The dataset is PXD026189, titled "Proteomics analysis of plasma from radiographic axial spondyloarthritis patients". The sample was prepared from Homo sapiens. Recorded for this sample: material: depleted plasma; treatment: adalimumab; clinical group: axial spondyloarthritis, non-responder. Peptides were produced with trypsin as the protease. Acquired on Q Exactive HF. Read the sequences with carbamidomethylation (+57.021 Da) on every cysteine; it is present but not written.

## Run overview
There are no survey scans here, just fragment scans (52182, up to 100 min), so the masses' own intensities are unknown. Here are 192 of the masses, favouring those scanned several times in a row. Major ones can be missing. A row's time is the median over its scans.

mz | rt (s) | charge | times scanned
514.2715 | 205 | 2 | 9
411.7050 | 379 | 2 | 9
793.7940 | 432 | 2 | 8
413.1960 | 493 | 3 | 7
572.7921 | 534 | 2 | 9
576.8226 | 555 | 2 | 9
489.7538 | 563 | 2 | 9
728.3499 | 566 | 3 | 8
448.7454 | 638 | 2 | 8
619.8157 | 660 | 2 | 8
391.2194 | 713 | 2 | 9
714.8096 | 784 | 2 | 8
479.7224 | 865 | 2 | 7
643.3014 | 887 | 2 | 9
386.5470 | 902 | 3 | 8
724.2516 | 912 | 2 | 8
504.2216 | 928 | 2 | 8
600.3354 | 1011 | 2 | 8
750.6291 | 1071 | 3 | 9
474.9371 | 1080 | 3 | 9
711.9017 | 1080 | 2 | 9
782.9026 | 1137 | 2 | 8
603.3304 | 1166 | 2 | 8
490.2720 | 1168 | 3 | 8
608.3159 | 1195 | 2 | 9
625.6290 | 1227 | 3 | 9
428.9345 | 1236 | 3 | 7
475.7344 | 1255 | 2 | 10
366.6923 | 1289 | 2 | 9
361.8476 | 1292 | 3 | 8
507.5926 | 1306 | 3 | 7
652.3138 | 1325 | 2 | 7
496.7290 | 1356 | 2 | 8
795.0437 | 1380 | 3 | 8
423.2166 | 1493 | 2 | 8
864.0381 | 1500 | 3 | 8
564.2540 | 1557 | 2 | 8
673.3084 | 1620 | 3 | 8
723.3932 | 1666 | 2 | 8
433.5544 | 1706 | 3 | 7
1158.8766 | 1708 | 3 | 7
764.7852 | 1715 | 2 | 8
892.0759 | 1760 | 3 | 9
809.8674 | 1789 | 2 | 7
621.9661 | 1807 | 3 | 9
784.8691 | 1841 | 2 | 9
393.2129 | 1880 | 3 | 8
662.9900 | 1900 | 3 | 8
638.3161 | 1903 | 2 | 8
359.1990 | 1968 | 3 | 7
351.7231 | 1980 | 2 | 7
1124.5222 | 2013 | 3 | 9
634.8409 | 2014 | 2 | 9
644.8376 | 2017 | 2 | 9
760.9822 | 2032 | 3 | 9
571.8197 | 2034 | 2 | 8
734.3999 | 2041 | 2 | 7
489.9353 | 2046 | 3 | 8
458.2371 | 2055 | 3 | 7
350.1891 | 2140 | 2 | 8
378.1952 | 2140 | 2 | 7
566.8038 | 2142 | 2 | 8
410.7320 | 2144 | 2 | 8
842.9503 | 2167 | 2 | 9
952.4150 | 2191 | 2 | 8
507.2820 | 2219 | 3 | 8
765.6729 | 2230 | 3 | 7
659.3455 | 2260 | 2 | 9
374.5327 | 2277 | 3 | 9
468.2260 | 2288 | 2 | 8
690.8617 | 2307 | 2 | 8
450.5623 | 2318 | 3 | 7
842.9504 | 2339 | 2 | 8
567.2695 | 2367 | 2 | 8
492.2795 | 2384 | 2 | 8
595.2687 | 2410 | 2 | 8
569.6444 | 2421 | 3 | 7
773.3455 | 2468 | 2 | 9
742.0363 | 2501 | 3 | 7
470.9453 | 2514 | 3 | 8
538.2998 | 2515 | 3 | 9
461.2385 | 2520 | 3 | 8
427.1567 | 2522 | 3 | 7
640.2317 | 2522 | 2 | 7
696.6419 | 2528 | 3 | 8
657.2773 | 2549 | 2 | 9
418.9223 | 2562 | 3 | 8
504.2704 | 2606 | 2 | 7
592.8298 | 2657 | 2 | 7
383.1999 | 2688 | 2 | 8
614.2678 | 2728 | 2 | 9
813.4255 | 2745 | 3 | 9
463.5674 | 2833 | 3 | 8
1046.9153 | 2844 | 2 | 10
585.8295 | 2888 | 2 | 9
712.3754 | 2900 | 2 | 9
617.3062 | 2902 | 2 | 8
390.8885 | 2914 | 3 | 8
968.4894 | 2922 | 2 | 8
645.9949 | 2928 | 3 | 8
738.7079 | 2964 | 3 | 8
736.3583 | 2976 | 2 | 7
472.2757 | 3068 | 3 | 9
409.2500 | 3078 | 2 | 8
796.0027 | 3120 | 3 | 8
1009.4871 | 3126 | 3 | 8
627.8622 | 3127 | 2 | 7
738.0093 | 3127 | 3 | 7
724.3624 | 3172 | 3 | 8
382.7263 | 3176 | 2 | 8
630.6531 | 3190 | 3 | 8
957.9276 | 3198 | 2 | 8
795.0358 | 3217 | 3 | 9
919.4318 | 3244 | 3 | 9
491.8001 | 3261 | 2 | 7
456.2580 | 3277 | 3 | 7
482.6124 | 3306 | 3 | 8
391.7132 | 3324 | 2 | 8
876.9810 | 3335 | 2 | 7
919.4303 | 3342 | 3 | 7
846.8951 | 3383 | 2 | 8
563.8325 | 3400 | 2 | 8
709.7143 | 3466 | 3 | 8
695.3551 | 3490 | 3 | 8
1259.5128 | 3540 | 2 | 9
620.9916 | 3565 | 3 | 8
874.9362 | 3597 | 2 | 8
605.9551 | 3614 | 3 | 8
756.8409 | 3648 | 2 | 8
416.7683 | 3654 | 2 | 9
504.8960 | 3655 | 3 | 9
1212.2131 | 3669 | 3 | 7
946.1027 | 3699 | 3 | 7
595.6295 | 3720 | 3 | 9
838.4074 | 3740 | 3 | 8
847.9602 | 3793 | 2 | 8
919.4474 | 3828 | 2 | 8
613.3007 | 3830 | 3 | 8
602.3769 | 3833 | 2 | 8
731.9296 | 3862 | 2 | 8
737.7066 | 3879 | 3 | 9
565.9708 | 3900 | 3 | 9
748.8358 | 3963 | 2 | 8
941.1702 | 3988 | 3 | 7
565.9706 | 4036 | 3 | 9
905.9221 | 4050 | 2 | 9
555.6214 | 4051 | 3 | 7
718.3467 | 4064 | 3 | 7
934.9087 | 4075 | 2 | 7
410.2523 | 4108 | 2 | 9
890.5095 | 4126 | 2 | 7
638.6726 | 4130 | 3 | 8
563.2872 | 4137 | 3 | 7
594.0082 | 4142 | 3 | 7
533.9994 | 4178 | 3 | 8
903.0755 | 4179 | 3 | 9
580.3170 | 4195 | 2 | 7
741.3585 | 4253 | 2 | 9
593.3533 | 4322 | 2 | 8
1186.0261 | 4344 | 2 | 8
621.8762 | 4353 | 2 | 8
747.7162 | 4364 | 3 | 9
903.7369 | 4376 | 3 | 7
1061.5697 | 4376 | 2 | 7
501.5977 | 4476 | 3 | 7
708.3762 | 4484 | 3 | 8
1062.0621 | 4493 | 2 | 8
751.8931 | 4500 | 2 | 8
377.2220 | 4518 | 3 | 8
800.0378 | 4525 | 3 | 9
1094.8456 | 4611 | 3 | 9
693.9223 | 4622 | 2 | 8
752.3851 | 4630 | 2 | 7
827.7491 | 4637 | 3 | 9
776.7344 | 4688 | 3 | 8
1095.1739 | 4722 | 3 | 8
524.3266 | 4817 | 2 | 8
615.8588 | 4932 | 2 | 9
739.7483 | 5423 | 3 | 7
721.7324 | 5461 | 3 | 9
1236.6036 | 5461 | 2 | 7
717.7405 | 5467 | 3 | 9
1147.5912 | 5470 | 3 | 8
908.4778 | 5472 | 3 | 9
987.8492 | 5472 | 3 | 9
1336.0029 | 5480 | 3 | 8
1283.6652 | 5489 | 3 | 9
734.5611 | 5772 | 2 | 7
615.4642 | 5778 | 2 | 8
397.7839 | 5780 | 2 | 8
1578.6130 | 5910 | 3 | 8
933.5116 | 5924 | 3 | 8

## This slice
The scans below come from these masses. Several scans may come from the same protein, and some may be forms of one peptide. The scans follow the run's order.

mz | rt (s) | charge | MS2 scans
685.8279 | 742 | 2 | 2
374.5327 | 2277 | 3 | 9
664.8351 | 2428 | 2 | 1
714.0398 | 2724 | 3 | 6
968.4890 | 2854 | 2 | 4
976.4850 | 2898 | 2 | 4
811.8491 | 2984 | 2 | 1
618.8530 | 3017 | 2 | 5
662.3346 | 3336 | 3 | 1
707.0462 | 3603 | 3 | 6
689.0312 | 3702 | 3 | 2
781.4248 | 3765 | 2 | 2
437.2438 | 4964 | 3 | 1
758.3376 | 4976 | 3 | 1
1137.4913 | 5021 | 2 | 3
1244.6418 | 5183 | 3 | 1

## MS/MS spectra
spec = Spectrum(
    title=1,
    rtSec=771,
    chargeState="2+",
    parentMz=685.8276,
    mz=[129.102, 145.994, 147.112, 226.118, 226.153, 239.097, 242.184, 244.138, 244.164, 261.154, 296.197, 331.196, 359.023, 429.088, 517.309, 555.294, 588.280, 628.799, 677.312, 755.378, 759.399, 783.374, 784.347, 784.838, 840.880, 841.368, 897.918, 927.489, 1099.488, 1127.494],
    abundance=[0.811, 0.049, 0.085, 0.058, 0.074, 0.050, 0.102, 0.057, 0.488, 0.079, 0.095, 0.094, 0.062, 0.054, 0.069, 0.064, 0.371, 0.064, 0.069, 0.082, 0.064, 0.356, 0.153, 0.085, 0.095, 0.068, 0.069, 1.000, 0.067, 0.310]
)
Rank 1: NPSRN[+0.9840]NVPCSPK
Est. probability: 0.25
Could also be: NPSRNN[+0.9840]VPCSPK, probability 0.10; another sequence or form, probability 0.65
The doubt is over which residue is modified.
Ions assigned (first sequence):
- 129.102: y1-H2O
- 147.112: y1
- 226.153: y2-H2O
- 244.164: y2
- 331.196: y3
- 588.280: y5
- 628.799: y11++
- 677.312: prec-NH3++
- 755.378: a7
- 783.374: b7
- 1099.488: a10
- 1127.494: b10

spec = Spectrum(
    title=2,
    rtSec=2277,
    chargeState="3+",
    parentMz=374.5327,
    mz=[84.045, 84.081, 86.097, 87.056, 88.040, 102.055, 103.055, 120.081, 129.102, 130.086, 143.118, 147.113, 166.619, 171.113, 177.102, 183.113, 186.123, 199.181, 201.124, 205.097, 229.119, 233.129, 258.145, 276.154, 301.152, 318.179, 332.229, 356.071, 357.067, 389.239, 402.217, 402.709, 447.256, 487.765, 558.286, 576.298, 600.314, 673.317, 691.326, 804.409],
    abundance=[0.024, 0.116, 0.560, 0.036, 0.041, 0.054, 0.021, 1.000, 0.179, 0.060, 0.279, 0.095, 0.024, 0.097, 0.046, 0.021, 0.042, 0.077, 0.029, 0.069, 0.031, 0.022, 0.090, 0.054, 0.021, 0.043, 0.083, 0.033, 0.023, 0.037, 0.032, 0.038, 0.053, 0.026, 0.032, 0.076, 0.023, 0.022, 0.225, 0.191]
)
Rank 1: FGLLDEDGKK
Est. probability: 0.99
Could also be: none found
Ions assigned:
- 84.045: Imm-E-H2O
- 84.081: Imm-K-NH3
- 86.097: Imm-L/I
- 88.040: Imm-D
- 102.055: Imm-E
- 120.081: Imm-F
- 129.102: y1-H2O
- 130.086: y1-NH3
- 143.118: int(GL-CO)
- 147.113: y1
- 166.619: y3++
- 171.113: int(GL)
- 177.102: a2
- 186.123: int(GK)
- 201.124: int(LD-CO)
- 205.097: b2
- 229.119: int(LD)
- 301.152: int(DGK)
- 318.179: b3
- 332.229: y3
- 402.709: y7++
- 447.256: y4
- 487.765: y9++
- 558.286: y5-H2O
- 576.298: y5
- 673.317: y6-H2O
- 691.326: y6
- 804.409: y7

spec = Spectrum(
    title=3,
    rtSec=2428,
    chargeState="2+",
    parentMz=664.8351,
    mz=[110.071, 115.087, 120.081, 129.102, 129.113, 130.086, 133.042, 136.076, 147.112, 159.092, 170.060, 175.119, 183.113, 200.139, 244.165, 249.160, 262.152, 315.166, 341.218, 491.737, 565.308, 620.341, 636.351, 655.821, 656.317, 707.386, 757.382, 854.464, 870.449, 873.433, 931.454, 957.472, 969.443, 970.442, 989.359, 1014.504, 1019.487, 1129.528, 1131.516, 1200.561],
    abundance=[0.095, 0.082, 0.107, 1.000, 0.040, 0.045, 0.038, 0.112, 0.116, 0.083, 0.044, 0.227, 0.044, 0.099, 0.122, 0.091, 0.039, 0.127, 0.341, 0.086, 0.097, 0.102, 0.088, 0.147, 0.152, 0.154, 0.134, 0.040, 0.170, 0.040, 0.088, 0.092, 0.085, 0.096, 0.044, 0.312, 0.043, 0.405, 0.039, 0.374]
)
Rank 1: KADGSYAAW[+3.9949]LSR
Est. probability: 0.90
Could also be: none found
Ions assigned:
- 129.113: Imm-R
- 136.076: Imm-Y
- 159.092: Imm-W
- 175.119: y1
- 183.113: b2-NH3
- 200.139: b2
- 262.152: y2
- 315.166: b3
- 565.308: y4
- 636.351: y5
- 655.821: prec-H2O++
- 656.317: prec-NH3++
- 707.386: y6
- 870.449: y7
- 957.472: y8
- 1014.504: y9
- 1129.528: y10
- 1200.561: y11

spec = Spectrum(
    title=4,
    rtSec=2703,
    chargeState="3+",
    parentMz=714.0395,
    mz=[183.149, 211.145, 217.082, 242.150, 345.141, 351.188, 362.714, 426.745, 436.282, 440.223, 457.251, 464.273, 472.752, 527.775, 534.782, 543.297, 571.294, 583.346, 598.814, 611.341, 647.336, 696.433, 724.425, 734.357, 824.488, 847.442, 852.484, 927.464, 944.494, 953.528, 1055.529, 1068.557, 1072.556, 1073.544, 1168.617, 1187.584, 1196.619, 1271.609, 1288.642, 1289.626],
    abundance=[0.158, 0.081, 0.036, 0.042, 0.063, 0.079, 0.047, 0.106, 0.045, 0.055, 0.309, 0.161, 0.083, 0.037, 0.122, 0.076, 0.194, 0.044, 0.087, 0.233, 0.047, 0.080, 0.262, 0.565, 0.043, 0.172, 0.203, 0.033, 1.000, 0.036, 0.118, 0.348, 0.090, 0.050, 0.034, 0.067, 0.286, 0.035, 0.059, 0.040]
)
Rank 1: RGHLFLQTDQPIYNPGQR
Est. probability: 0.99
Could also be: none found
Ions assigned:
- 183.149: int(PI-CO)
- 211.145: int(PI)
- 217.082: int(TD)
- 242.150: int(LQ)
- 345.141: int(QTD)
- 351.188: b3
- 362.714: b6++
- 426.745: b7++
- 440.223: y4-NH3
- 457.251: y4
- 464.273: b4
- 472.752: y8++
- 534.782: b9++
- 571.294: y5
- 583.346: a5
- 598.814: b10++
- 611.341: b5
- 647.336: b11++
- 696.433: a6
- 724.425: b6
- 734.357: y6
- 824.488: a7
- 847.442: y7
- 852.484: b7
- 927.464: y8-NH3
- 944.494: y8
- 953.528: b8
- 1055.529: y9-NH3
- 1068.557: b9
- 1072.556: y9
- 1168.617: a10
- 1187.584: y10
- 1196.619: b10
- 1271.609: y11-NH3

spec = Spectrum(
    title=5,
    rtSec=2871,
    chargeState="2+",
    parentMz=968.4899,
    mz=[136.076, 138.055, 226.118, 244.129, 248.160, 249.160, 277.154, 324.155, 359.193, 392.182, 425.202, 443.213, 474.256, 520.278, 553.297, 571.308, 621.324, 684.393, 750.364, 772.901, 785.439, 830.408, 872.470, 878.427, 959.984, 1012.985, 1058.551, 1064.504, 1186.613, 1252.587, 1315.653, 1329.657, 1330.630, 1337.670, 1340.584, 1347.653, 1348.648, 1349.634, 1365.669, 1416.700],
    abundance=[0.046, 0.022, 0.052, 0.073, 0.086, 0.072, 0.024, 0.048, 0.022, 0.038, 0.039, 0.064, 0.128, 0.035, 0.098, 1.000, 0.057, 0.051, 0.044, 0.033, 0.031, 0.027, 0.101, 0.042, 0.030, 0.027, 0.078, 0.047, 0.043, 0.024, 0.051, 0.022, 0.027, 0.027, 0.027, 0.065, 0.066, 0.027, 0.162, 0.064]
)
Rank 1: YLDKTEQWSTLPPETK
Est. probability: 0.99
Could also be: none found
Ions assigned:
- 136.076: Imm-Y
- 244.129: int(DK)
- 248.160: y2
- 249.160: a2
- 277.154: b2
- 324.155: int(PPE)
- 359.193: y3-H2O
- 392.182: b3
- 425.202: int(PPET)
- 474.256: y4
- 520.278: b4
- 553.297: y5-H2O
- 571.308: y5
- 621.324: b5
- 684.393: y6
- 750.364: b6
- 772.901: y13++
- 785.439: y7
- 830.408: y14++
- 872.470: y8
- 878.427: b7
- 1058.551: y9
- 1064.504: b8
- 1186.613: y10
- 1252.587: b10
- 1315.653: y11
- 1337.670: a11
- 1347.653: b11-H2O
- 1348.648: b11-NH3
- 1365.669: b11
- 1416.700: y12

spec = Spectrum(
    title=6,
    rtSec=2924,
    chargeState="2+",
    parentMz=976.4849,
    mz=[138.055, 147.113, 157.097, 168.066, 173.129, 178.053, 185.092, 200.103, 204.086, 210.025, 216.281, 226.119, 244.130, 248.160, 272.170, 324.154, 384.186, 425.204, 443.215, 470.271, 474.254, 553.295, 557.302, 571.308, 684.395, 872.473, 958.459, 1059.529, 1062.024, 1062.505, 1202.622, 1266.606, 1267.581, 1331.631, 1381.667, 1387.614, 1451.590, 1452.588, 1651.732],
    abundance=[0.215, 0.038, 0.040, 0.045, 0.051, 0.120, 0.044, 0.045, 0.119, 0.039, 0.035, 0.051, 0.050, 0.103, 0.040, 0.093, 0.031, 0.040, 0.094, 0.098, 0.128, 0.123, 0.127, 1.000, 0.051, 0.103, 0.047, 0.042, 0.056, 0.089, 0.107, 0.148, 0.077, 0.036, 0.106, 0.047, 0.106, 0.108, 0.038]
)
Relative to scan 5, this peptide measures about 15.99 Da heavier. Recurring here: that scan's y2, y4, y5, y6 and y8. Shifted by that mass: scan 5's b11 to 1381.667, y10 to 1202.622, y11 to 1331.631.
Rank 1: YLDKTEQW[+15.9949]STLPPETK
Est. probability: 0.70
Could also be: another sequence or form, probability 0.30
Ions assigned:
- 147.113: y1
- 244.130: int(DK)
- 248.160: y2
- 324.154: int(PPE)
- 425.204: int(PPET)
- 474.254: y4
- 553.295: y5-H2O
- 571.308: y5
- 684.395: y6
- 872.473: y8
- 1062.505: b8-H2O
- 1202.622: y10
- 1331.631: y11
- 1381.667: b11

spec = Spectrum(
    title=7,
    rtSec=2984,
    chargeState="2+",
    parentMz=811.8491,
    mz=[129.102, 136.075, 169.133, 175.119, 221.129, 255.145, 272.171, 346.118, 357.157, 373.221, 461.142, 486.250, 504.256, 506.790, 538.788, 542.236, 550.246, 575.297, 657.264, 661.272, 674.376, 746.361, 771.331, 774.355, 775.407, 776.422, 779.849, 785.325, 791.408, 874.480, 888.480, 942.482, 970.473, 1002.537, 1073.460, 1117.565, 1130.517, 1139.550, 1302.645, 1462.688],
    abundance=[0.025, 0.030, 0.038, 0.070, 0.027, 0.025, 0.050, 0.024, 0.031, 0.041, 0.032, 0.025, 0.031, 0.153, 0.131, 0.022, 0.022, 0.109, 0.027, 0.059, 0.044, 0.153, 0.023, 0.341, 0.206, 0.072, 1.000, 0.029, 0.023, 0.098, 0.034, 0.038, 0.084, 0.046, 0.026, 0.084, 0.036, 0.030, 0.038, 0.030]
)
Rank 1: CCQ[-17.0265]DGVTRLPM[+15.9949]MR
Est. probability: 0.20
Could also be: CCQ[-17.0265]DGVTRLPMM[+15.9949]R, probability 0.15; another sequence or form, probability 0.65
The doubt is over which residue is modified.
Ions assigned (first sequence):
- 175.119: y1
- 486.250: y4-CH4SO
- 506.790: y9-CH4SO++
- 538.788: y9++
- 550.246: y4
- 779.849: prec-CH4SO++
- 1002.537: y8-NH3
- 1073.460: b9
- 1302.645: y11
- 1462.688: y12

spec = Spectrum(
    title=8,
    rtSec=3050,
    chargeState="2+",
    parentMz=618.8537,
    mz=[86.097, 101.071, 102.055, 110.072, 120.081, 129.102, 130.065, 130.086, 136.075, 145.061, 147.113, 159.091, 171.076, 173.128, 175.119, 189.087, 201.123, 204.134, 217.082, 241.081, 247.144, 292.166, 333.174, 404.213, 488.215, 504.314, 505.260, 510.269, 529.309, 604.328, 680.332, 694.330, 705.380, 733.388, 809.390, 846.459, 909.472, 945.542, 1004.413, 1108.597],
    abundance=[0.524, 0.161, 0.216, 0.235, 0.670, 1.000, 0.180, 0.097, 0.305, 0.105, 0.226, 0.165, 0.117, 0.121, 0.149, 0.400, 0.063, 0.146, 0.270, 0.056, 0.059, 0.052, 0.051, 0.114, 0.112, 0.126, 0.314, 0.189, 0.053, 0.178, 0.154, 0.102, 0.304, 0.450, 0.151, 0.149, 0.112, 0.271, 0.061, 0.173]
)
Rank 1: KYVLPNFEVK
Est. probability: 0.99
Could also be: none found
Ions assigned:
- 86.097: Imm-L/I
- 102.055: Imm-E
- 120.081: Imm-F
- 129.102: y1-H2O
- 130.086: y1-NH3
- 136.075: Imm-Y
- 147.113: y1
- 292.166: b2
- 488.215: int(PNFE)
- 504.314: b4
- 505.260: y4-NH3
- 733.388: y6
- 846.459: y7
- 945.542: y8
- 1108.597: y9

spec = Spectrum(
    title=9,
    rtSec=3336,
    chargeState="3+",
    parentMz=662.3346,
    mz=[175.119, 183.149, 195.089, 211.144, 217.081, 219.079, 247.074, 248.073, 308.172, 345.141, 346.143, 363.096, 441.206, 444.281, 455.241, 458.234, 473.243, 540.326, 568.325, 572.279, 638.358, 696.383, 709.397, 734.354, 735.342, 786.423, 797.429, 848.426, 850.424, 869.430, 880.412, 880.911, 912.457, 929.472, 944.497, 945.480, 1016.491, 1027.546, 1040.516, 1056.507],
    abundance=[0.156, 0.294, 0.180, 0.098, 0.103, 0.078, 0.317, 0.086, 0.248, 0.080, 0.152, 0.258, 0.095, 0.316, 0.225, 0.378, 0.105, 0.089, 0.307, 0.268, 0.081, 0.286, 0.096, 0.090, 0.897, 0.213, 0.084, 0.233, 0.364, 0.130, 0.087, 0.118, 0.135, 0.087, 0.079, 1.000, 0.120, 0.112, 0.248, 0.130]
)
Rank 1: GHLFLQTDQPIYNPGQ[+0.9840]R
Est. probability: 0.95
Could also be: none found
Ions assigned:
- 175.119: y1
- 183.149: int(PI-CO)
- 195.089: b2
- 211.144: int(PI)
- 217.081: int(TD)
- 308.172: b3
- 345.141: int(QTD)
- 441.206: y4-NH3
- 455.241: b4
- 458.234: y4
- 473.243: y8++
- 540.326: a5
- 568.325: b5
- 572.279: y5
- 696.383: b6
- 735.342: y6
- 797.429: b7
- 848.426: y7
- 912.457: b8
- 945.480: y8
- 1040.516: b9
- 1056.507: y9-NH3

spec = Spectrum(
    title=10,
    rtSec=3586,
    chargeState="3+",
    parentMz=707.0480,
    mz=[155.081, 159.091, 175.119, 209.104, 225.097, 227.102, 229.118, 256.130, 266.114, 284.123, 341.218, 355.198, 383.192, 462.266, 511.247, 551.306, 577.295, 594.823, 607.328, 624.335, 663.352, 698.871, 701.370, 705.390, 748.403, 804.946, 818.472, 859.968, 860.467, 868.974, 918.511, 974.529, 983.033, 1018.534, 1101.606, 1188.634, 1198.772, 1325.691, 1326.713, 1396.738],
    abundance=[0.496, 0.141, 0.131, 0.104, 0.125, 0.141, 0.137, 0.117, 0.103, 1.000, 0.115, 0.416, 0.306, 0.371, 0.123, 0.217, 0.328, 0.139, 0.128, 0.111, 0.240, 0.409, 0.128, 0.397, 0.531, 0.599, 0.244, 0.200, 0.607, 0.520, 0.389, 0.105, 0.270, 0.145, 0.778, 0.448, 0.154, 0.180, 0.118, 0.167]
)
Rank 1: GPEVQLVAHSPWLKDSLSR
Est. probability: 0.99
Could also be: none found
Ions assigned:
- 155.081: b2
- 159.091: Imm-W
- 175.119: y1
- 209.104: int(AH)
- 225.097: int(HS)
- 227.102: int(PE)
- 229.118: int(EV)
- 256.130: a3
- 266.114: b3-H2O
- 284.123: b3
- 341.218: int(VQL)
- 355.198: a4
- 383.192: b4
- 462.266: y4
- 511.247: b5
- 551.306: y9++
- 577.295: y5
- 594.823: y10++
- 624.335: b6
- 663.352: y11++
- 698.871: y12++
- 701.370: prec-NH3+++
- 705.390: y6
- 748.403: y13++
- 804.946: y14++
- 818.472: y7
- 859.968: y15-H2O++
- 860.467: y15-NH3++
- 868.974: y15++
- 918.511: y16++
- 983.033: y17++
- 1018.534: b10
- 1101.606: y9
- 1188.634: y10
- 1325.691: y11
- 1396.738: y12

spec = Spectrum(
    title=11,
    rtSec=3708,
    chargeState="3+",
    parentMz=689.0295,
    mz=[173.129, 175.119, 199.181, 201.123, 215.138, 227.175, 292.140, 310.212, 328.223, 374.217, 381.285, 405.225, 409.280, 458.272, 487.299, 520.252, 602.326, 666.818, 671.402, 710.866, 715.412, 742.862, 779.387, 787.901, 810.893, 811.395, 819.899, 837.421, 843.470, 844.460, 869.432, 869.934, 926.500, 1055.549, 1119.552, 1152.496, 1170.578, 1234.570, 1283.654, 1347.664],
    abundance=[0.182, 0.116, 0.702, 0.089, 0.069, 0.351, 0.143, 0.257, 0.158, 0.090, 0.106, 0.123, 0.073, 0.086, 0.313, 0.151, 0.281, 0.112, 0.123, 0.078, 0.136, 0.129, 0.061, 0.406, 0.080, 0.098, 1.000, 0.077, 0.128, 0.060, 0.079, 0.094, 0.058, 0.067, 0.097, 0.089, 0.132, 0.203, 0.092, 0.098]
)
Rank 1: ILTVPGHLDEM[+15.9949]QLDIQAR
Est. probability: 0.99
Could also be: none found
Ions assigned:
- 173.129: int(TV-CO)
- 175.119: y1
- 199.181: a2
- 201.123: int(TV)
- 215.138: int(LT)
- 227.175: b2
- 292.140: int(PGH)
- 310.212: b3-H2O
- 328.223: b3
- 374.217: y3
- 405.225: int(PGHL)
- 409.280: b4-H2O
- 487.299: y4
- 520.252: int(PGHLD)
- 602.326: y5
- 710.866: y12-CH4SO++
- 715.412: y6
- 742.862: y12++
- 787.901: y14-CH4SO++
- 810.893: y14-H2O++
- 811.395: y14-NH3++
- 819.899: y14++
- 843.470: y7
- 869.432: y15++
- 869.934: y15++ 13C
- 926.500: y8-CH4SO
- 1055.549: y9-CH4SO
- 1119.552: y9
- 1170.578: y10-CH4SO
- 1234.570: y10
- 1283.654: y11-CH4SO
- 1347.664: y11

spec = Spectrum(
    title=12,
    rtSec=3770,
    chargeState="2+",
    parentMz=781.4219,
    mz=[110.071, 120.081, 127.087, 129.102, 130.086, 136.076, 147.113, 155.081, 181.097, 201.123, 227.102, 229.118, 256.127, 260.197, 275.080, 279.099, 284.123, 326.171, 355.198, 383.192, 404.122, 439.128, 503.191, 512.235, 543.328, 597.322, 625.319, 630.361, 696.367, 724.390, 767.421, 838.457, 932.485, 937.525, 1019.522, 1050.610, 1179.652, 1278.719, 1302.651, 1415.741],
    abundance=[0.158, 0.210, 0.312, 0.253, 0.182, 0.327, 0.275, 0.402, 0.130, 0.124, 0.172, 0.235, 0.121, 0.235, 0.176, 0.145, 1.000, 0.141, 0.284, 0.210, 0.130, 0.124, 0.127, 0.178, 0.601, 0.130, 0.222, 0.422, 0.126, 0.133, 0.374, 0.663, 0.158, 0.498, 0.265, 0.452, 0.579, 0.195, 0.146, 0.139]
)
Compared with scan 10, the neutral mass is about 557.29 Da lighter. Recurring here: that scan's b2, b3 and b4.
Rank 1: GPEVQ[+0.9840]LVAHSPWLK
Est. probability: 0.99
Could also be: none found
Ions assigned:
- 110.071: Imm-H
- 127.087: a2
- 129.102: y1-H2O
- 130.086: y1-NH3
- 147.113: y1
- 155.081: b2
- 201.123: int(EV-CO)
- 227.102: int(PE)
- 229.118: int(EV)
- 256.127: a3
- 260.197: y2
- 284.123: b3
- 326.171: int(PEV)
- 355.198: a4
- 383.192: b4
- 512.235: b5
- 543.328: y4
- 597.322: a6
- 625.319: b6
- 630.361: y5
- 724.390: b7
- 767.421: y6
- 838.457: y7
- 932.485: b9
- 937.525: y8
- 1019.522: b10
- 1050.610: y9
- 1179.652: y10
- 1278.719: y11
- 1302.651: b12
- 1415.741: b13

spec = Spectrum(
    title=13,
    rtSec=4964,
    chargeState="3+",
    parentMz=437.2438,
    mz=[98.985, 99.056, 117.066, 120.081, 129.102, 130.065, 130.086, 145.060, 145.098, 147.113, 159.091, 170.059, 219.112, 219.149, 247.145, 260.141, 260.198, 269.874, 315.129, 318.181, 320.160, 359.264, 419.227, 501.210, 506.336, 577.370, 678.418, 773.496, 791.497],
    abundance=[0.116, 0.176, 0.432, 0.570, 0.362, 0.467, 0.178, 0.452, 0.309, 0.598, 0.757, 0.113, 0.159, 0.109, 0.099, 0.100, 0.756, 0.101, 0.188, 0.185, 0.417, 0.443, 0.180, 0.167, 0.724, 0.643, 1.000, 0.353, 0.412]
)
Rank 1: GSSTWLTAFVLK
Est. probability: 0.99
Could also be: none found
Ions assigned:
- 117.066: a2
- 120.081: Imm-F
- 129.102: y1-H2O
- 130.086: y1-NH3
- 145.060: b2
- 147.113: y1
- 159.091: Imm-W
- 219.112: int(AF)
- 219.149: int(FV-CO)
- 247.145: int(FV)
- 260.198: y2
- 315.129: b4-H2O
- 318.181: int(AFV)
- 320.160: int(TAF)
- 359.264: y3
- 419.227: int(TAFV)
- 501.210: b5-H2O
- 506.336: y4
- 577.370: y5
- 678.418: y6
- 773.496: y7-H2O
- 791.497: y7

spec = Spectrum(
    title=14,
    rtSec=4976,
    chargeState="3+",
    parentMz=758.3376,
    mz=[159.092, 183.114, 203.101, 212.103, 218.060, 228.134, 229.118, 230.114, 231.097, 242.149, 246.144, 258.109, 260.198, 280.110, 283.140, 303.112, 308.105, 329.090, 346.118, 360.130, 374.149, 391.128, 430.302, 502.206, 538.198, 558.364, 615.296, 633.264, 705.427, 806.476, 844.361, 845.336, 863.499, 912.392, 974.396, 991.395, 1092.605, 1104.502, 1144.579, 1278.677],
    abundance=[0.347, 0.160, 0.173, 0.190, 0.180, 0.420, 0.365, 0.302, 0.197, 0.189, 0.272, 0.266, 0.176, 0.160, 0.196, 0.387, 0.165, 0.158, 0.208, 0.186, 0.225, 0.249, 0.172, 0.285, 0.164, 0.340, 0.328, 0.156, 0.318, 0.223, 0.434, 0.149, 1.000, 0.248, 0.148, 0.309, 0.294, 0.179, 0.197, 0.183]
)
Rank 1: AACAQLNDFLQEYGTQGCQV
Est. probability: 0.90
Could also be: none found
Ions assigned:
- 228.134: y2-H2O
- 229.118: y2-NH3
- 246.144: y2
- 303.112: b3
- 346.118: int(QGC)
- 360.130: int(CAQ)
- 374.149: b4
- 502.206: b5
- 615.296: b6
- 844.361: b8
- 912.392: y8
- 974.396: b9-NH3
- 1104.502: b10

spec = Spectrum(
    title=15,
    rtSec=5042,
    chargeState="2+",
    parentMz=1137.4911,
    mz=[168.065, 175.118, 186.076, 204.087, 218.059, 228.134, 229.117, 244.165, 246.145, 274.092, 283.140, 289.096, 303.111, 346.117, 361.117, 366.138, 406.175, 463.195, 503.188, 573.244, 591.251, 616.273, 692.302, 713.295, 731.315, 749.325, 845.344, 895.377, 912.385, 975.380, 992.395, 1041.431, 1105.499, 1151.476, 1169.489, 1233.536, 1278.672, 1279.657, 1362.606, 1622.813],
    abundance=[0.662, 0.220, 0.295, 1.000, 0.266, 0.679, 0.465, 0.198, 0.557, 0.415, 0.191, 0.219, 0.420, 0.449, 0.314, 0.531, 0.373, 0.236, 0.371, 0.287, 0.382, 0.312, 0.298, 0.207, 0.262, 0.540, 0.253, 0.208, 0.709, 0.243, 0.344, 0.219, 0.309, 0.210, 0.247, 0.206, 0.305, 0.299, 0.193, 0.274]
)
Compared with scan 14, this peptide measures about 0.98 Da heavier. Shared peaks include that scan's b3, y2 and y8. Shifted by that mass: that scan's b5 to 503.188, b6 to 616.273, b8 to 845.344, b10 to 1105.499.
Rank 1: AACAQ[+0.9840]LNDFLQEYGTQGCQV
Est. probability: 0.95
Could also be: none found
Ions assigned:
- 218.059: int(GC)
- 228.134: y2-H2O
- 229.117: y2-NH3
- 246.145: y2
- 289.096: int(CQ)
- 303.111: b3
- 346.117: int(QGC)
- 361.117: int(CAQ[+0.9840])
- 406.175: y3
- 463.195: y4
- 503.188: b5
- 591.251: y5
- 616.273: b6
- 692.302: y6
- 713.295: b7-NH3
- 731.315: y7-H2O
- 749.325: y7
- 845.344: b8
- 912.385: y8
- 975.380: b9-NH3
- 1041.431: y9
- 1105.499: b10
- 1151.476: y10-H2O
- 1169.489: y10
- 1233.536: b11
- 1362.606: b12

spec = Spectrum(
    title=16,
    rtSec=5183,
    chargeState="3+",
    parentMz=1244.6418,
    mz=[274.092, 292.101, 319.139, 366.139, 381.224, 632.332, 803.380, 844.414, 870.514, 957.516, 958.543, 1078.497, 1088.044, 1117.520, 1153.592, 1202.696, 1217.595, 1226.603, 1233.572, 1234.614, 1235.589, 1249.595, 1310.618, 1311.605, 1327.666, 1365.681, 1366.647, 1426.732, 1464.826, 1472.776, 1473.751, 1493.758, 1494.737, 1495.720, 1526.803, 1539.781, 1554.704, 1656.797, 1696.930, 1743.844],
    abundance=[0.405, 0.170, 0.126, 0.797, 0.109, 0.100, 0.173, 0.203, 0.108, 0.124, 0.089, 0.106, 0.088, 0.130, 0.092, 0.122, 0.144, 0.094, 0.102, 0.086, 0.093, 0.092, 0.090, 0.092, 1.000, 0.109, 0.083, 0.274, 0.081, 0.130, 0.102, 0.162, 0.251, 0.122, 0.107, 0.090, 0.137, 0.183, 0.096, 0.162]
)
Rank 1: STTDNDIALLHLAQ[+0.9840]PATLSQTIVPICLPDSGLAER
Est. probability: 0.30
Could also be: STTDNDIALLHLAQPATLSQ[+0.9840]TIVPICLPDSGLAER, probability 0.20; another sequence or form, probability 0.50
The doubt is over which residue is modified.
Ions assigned (first sequence):
- 632.332: y6
- 844.414: y8
- 957.516: y9
- 1088.044: b21-H2O++
- 1117.520: y10
- 1153.592: b22++
- 1310.618: y12-NH3
- 1327.666: y12
- 1365.681: b13
- 1426.732: y13
- 1494.737: b14

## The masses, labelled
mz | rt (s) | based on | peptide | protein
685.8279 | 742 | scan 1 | NPSRN[+0.9840]NVPCSPK (only a guess) | C4B (or a close relative), if the peptide is right
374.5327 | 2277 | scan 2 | FGLLDEDGKK | C4B (or a close relative)
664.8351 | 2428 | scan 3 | KADGSYAAW[+3.9949]LSR | C4B (or a close relative)
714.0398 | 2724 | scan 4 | RGHLFLQTDQPIYNPGQR | C4B (or a close relative)
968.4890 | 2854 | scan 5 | YLDKTEQWSTLPPETK | C4B (or a close relative)
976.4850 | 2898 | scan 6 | YLDKTEQW[+15.9949]STLPPETK (uncertain) | C4B (or a close relative), if the peptide is right
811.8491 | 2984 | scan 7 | CCQ[-17.0265]DGVTRLPM[+15.9949]MR (only a guess) | C4B (or a close relative), if the peptide is right
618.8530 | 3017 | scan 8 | KYVLPNFEVK | C4B (or a close relative)
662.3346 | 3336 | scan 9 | GHLFLQTDQPIYNPGQ[+0.9840]R | C4B (or a close relative)
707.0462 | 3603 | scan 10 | GPEVQLVAHSPWLKDSLSR | C4B (or a close relative)
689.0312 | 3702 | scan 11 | ILTVPGHLDEM[+15.9949]QLDIQAR | C4B (or a close relative)
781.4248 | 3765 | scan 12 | GPEVQ[+0.9840]LVAHSPWLK | C4B (or a close relative)
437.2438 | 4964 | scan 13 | GSSTWLTAFVLK | C4B
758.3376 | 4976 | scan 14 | AACAQLNDFLQEYGTQGCQV | C4B (or a close relative)
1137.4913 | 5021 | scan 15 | AACAQ[+0.9840]LNDFLQEYGTQGCQV | C4B (or a close relative)
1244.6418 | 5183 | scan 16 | STTDNDIALLHLAQ[+0.9840]PATLSQTIVPICLPDSGLAER (only a guess) | PROC, if the peptide is right

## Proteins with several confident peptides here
- Scans 2, 3, 4, 5, 8, 9, 10, 11, 12, 13, 14 and 15: 11 peptides of Complement C4-B (C4B, P0C0L5). These scans cover residues 105-123, 138-155, 235-244, 252-269, 284-293, 1027-1042, 1061-1084 and 1725-1744 of its 1744 residues. 10 of the peptides could also come from a close relative. Scans 1, 6 and 7 may belong here too.